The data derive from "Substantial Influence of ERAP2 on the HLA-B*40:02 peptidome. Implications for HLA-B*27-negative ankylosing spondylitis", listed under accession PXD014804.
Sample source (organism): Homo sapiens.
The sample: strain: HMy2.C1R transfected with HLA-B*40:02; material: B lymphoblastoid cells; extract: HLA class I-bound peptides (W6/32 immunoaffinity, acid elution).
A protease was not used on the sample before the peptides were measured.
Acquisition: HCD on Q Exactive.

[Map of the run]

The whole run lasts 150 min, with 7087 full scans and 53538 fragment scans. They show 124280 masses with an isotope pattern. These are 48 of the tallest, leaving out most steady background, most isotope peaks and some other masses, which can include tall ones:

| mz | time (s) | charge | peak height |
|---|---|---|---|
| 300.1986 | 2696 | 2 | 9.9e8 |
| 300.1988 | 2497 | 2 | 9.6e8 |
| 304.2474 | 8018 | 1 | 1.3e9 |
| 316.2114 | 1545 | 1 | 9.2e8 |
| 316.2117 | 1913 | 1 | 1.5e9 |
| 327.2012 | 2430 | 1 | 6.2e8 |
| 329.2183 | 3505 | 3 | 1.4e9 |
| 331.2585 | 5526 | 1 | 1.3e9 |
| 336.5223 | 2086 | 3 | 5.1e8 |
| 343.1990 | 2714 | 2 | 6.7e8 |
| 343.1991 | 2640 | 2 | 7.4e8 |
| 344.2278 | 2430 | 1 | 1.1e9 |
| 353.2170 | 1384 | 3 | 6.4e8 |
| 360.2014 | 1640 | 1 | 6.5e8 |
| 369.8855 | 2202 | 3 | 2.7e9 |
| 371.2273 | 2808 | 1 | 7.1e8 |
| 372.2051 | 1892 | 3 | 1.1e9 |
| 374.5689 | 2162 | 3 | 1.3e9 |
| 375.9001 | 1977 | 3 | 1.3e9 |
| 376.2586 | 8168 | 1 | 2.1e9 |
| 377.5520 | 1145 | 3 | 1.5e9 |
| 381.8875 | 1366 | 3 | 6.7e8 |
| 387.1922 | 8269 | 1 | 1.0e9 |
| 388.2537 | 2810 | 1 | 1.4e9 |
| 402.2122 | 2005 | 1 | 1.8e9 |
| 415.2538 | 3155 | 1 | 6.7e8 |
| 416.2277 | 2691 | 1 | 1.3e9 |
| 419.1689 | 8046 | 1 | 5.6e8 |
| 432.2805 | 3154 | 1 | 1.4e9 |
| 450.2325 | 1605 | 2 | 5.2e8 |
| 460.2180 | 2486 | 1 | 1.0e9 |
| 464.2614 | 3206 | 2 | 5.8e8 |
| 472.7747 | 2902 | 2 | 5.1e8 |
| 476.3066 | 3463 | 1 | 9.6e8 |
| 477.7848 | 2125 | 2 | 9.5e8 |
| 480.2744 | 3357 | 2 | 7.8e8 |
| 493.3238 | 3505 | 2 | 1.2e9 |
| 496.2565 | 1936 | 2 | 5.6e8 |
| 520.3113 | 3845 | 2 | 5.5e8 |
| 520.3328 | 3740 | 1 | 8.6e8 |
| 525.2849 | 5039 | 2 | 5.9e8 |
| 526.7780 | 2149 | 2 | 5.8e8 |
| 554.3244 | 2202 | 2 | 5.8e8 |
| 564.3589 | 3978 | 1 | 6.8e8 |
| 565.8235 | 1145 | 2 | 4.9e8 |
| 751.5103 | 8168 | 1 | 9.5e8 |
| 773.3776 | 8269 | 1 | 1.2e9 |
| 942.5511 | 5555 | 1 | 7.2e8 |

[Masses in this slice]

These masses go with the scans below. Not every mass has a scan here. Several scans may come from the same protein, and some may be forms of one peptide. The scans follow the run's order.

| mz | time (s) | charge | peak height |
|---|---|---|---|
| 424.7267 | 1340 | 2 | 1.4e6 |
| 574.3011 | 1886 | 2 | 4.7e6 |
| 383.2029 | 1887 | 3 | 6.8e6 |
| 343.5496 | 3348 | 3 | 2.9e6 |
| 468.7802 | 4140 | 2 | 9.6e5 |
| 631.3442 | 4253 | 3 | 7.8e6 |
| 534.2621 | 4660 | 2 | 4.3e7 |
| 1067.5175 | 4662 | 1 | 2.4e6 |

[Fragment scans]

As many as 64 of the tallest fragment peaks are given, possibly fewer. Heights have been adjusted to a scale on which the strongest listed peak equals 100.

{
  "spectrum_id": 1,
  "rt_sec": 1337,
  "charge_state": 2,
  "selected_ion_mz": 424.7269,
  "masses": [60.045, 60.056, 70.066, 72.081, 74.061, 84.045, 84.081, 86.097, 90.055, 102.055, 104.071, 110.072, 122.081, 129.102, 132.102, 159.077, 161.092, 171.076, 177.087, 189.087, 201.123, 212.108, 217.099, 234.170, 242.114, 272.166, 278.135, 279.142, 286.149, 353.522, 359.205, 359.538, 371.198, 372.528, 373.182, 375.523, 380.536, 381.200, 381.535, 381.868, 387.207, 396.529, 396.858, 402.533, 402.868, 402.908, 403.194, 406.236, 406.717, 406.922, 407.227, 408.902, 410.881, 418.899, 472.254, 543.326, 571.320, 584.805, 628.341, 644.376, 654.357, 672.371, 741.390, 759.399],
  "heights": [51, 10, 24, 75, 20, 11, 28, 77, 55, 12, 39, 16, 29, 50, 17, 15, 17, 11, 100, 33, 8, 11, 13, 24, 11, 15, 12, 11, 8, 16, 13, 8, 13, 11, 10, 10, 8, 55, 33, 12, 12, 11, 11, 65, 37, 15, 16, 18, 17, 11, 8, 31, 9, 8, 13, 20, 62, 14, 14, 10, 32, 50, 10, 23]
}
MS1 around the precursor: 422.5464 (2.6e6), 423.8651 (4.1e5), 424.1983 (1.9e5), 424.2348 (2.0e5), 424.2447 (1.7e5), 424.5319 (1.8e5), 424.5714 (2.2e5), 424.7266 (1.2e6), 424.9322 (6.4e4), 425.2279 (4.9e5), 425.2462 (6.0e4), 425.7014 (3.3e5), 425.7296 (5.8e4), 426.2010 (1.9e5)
Peak identities:
m/z 90.055: y(1) +A
m/z 177.087: y(2) +S
m/z 278.135: y(3) +T
m/z 373.182: b(3) +SER
m/z 472.254: b(4) +V
m/z 571.320: b(5) +V
m/z 672.371: b(6) +T
m/z 759.399: b(7) +S
m/z 159.077: y(2)-H2O
m/z 654.357: b(6)-H2O
m/z 741.390: b(7)-H2O
m/z 371.198: b(7)-H2O++
m/z 60.045: a(1)
m/z 189.087: a(2)
m/z 543.326: a(5)
m/z 644.376: a(6)
m/z 72.081: immonium V
m/z 74.061: immonium T
m/z 84.045: immonium E-H2O
m/z 102.055: immonium E
Proposed sequence: SERVVTSA
Confidence in the match: 75%
Not ruled out: RDTVVTSA, 25%

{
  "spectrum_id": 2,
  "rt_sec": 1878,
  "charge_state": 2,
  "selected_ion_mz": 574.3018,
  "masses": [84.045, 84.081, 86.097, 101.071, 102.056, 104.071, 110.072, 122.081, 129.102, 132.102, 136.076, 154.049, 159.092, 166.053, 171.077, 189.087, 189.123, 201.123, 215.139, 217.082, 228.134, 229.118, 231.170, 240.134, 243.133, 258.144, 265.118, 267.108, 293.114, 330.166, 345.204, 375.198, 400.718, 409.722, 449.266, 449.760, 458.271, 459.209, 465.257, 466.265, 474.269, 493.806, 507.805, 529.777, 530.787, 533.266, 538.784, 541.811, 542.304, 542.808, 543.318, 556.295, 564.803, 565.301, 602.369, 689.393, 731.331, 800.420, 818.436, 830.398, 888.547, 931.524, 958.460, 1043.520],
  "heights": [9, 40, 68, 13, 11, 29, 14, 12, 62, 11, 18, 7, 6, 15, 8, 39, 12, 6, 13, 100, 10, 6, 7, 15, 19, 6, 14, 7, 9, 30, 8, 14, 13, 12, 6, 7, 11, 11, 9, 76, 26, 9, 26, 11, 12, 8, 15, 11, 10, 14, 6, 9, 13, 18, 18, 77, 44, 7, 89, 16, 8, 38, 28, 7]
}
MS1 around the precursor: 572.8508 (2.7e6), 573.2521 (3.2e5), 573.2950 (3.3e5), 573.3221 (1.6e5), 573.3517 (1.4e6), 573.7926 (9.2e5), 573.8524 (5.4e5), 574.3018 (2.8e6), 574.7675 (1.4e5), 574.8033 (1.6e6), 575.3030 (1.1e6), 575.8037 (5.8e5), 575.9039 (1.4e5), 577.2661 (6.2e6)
Peak identities:
m/z 375.198: y(3) +REA
m/z 474.269: y(4) +V
m/z 602.369: y(5) +K
m/z 689.393: y(6) +S
m/z 345.204: y(6)++
m/z 818.436: y(7) +E
m/z 409.722: y(7)++
m/z 931.524: y(8) +I
m/z 466.265: y(8)++
m/z 530.787: y(9)++ +E
m/z 217.082: b(2) +SE
m/z 330.166: b(3) +I
m/z 459.209: b(4) +E
m/z 465.257: b(8)++
m/z 529.777: b(9)++ +E
m/z 800.420: y(7)-H2O
m/z 400.718: y(7)-H2O++
m/z 189.087: a(2)
m/z 565.301: parent-H2O++
m/z 215.139: int(EI-CO)
m/z 243.133: int(EI)
m/z 84.045: immonium E-H2O
m/z 84.081: immonium K-NH3
m/z 86.097: immonium L/I
m/z 102.056: immonium E
Proposed sequence: SEIESKVREA
Confidence in the match: 99%
Not ruled out: -

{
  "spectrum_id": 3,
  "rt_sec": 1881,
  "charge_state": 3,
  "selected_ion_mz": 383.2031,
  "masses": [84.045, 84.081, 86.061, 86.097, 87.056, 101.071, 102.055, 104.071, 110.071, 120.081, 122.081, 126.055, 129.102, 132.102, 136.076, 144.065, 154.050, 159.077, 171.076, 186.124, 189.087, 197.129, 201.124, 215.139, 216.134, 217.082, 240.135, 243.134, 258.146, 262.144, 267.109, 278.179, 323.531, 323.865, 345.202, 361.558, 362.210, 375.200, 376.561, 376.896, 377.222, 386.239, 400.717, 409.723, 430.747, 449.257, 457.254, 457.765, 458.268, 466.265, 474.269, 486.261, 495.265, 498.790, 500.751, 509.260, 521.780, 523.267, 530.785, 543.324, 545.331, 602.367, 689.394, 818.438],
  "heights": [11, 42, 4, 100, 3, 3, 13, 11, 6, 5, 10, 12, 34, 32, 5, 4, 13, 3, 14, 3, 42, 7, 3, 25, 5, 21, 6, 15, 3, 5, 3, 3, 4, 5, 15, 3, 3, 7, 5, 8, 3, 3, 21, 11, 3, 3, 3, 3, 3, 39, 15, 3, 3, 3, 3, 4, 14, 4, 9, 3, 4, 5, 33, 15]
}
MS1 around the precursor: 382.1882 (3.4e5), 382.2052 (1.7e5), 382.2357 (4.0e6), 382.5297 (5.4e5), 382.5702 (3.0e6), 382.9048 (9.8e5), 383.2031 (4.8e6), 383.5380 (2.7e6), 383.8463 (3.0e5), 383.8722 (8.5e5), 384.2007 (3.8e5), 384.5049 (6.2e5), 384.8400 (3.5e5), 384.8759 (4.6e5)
Same neutral mass as scan 2, in a different charge state and at about the same time. Shared peaks include that scan's y(4), y(5), y(6), y(6)++, y(7), y(7)++, y(8)++ and y(9)++.
Peak identities:
m/z 375.200: y(3) +REA
m/z 474.269: y(4) +V
m/z 602.367: y(5) +K
m/z 689.394: y(6) +S
m/z 345.202: y(6)++
m/z 818.438: y(7) +E
m/z 409.723: y(7)++
m/z 466.265: y(8)++ +I
m/z 530.785: y(9)++ +E
m/z 217.082: b(2) +SE
m/z 400.717: y(7)-H2O++
m/z 457.254: y(8)-H2O++
m/z 521.780: y(9)-H2O++
m/z 189.087: a(2)
m/z 215.139: int(EI-CO)
m/z 216.134: int(SK)
m/z 243.134: int(EI)
m/z 84.045: immonium E-H2O
m/z 84.081: immonium K-NH3
m/z 86.097: immonium L/I
m/z 102.055: immonium E
Proposed sequence: SEIESKVREA
Confidence in the match: 99%
Not ruled out: -

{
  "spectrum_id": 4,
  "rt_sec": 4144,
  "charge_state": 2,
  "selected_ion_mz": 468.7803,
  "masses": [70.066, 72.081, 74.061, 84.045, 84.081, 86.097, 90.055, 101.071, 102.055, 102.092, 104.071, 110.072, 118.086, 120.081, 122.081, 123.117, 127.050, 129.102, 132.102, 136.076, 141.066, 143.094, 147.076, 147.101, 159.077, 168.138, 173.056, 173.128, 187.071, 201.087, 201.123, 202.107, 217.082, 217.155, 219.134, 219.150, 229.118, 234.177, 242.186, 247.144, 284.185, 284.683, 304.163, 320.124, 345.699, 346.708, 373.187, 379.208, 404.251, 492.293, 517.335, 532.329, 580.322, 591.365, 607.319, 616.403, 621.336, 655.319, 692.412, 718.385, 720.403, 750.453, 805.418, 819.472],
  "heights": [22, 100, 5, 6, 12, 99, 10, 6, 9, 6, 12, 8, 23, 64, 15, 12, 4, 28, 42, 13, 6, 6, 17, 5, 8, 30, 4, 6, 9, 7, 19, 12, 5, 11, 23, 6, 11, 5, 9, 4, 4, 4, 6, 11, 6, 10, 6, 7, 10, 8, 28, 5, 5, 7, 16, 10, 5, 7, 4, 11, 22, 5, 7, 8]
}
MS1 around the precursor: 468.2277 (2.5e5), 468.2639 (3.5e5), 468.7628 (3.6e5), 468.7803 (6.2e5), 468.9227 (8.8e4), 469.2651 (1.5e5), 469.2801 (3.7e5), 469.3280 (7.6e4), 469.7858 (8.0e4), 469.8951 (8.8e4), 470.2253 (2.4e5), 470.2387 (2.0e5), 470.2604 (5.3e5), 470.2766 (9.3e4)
Peak identities:
m/z 118.086: y(1) +V
m/z 217.155: y(2) +V
m/z 229.118: b(2) +DL
m/z 607.319: b(5) +HQL
m/z 304.163: b(5)++
m/z 720.403: b(6) +L
m/z 819.472: b(7) +V
m/z 201.123: a(2)
m/z 692.412: a(6)
m/z 379.208: int(LHQ)
m/z 492.293: int(LHQL)
m/z 72.081: immonium V
m/z 84.045: immonium Q-NH3
m/z 86.097: immonium L/I
m/z 101.071: immonium Q
m/z 110.072: immonium H
Proposed sequence: DLHQLLVV
Confidence in the match: 50%
Not ruled out: VEGLHAIVV, 10%

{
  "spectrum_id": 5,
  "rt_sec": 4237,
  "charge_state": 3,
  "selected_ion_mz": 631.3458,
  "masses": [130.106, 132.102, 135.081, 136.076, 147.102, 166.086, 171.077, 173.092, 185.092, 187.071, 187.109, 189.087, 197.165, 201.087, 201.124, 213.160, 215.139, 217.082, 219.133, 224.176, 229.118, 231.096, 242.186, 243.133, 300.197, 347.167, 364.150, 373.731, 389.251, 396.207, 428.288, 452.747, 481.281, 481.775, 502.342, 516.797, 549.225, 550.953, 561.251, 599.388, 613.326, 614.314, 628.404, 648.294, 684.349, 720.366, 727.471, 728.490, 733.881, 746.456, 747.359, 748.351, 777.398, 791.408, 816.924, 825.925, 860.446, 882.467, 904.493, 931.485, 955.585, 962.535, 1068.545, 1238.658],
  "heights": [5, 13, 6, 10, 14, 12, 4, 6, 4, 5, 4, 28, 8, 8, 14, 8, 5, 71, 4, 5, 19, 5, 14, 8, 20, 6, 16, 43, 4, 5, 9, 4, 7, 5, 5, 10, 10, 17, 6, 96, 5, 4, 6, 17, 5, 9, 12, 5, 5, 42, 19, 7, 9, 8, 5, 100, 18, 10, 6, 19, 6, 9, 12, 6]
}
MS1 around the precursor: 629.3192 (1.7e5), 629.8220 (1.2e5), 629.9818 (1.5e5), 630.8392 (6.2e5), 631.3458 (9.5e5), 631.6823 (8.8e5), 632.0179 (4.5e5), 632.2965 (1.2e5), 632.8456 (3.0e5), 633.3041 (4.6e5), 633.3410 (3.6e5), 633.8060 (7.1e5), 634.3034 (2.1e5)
Peak identities:
m/z 347.167: y(3) +RDG
m/z 549.225: y(5) +SD
m/z 648.294: y(6) +V
m/z 747.359: y(7) +V
m/z 860.446: y(8) +I
m/z 931.485: y(9) +A
m/z 1068.545: y(10) +H
m/z 1238.658: y(12) +GL
m/z 684.349: y(13)++ +E
m/z 733.881: y(14)++ +V
m/z 777.398: y(15)++ +S
m/z 825.925: y(16)++ +P
m/z 550.953: y(16)+++
m/z 882.467: y(17)++ +L
m/z 242.186: b(2) +KL
m/z 481.281: b(9)++
m/z 516.797: b(10)++ +A
m/z 816.924: y(16)-H2O++
m/z 224.176: b(2)-H2O
Proposed sequence: KLPSVEGLHAIVVSDRDG
Confidence in the match: 99%
Not ruled out: -

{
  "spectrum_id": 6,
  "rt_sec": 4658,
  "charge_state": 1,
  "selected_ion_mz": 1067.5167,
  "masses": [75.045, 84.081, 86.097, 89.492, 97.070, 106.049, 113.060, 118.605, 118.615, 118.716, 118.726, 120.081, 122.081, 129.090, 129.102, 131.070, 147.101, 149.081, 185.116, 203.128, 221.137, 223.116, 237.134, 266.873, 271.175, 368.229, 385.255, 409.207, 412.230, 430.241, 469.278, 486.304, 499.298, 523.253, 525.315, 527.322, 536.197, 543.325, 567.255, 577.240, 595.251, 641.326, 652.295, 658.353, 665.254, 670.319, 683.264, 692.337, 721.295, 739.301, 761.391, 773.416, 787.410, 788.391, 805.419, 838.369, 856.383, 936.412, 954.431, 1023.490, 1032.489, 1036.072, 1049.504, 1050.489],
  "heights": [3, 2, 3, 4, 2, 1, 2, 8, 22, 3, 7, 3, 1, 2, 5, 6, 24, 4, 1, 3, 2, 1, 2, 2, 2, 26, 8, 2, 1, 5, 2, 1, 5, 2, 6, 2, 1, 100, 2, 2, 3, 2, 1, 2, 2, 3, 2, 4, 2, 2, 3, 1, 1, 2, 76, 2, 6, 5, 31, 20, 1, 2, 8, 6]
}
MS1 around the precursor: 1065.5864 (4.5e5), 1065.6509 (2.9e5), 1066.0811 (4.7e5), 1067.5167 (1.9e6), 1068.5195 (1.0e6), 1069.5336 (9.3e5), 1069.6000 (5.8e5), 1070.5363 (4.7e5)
Peak identities:
m/z 385.255: y(3) +PRL
m/z 486.304: y(4) +T
m/z 543.325: y(5) +G
m/z 658.353: y(6) +D
m/z 805.419: y(7) +F
m/z 683.264: b(6)
m/z 936.412: b(8) +PR
m/z 469.278: y(4)-NH3
m/z 525.315: y(5)-H2O
m/z 641.326: y(6)-NH3
m/z 787.410: y(7)-H2O
m/z 788.391: y(7)-NH3
m/z 665.254: b(6)-H2O
m/z 1049.504: parent-H2O
m/z 1050.489: parent-NH3
m/z 412.230: int(GTPR)
m/z 86.097: immonium L/I
m/z 120.081: immonium F
Proposed sequence: FDFDGTPRL
Confidence in the match: 99%
Not ruled out: -

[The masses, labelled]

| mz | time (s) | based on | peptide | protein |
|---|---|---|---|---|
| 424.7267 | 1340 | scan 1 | SERVVTSA (uncertain) | CLINT1, if the peptide is right |
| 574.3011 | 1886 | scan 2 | SEIESKVREA | CLINT1 |
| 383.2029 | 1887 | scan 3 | SEIESKVREA | CLINT1 |
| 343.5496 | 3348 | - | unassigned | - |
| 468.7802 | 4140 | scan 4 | DLHQLLVV (only a guess) | - |
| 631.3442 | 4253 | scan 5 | KLPSVEGLHAIVVSDRDG | LAMTOR3 |
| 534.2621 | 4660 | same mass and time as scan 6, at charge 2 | FDFDGTPRL | PSMA7 |
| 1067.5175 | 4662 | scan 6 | FDFDGTPRL | PSMA7 |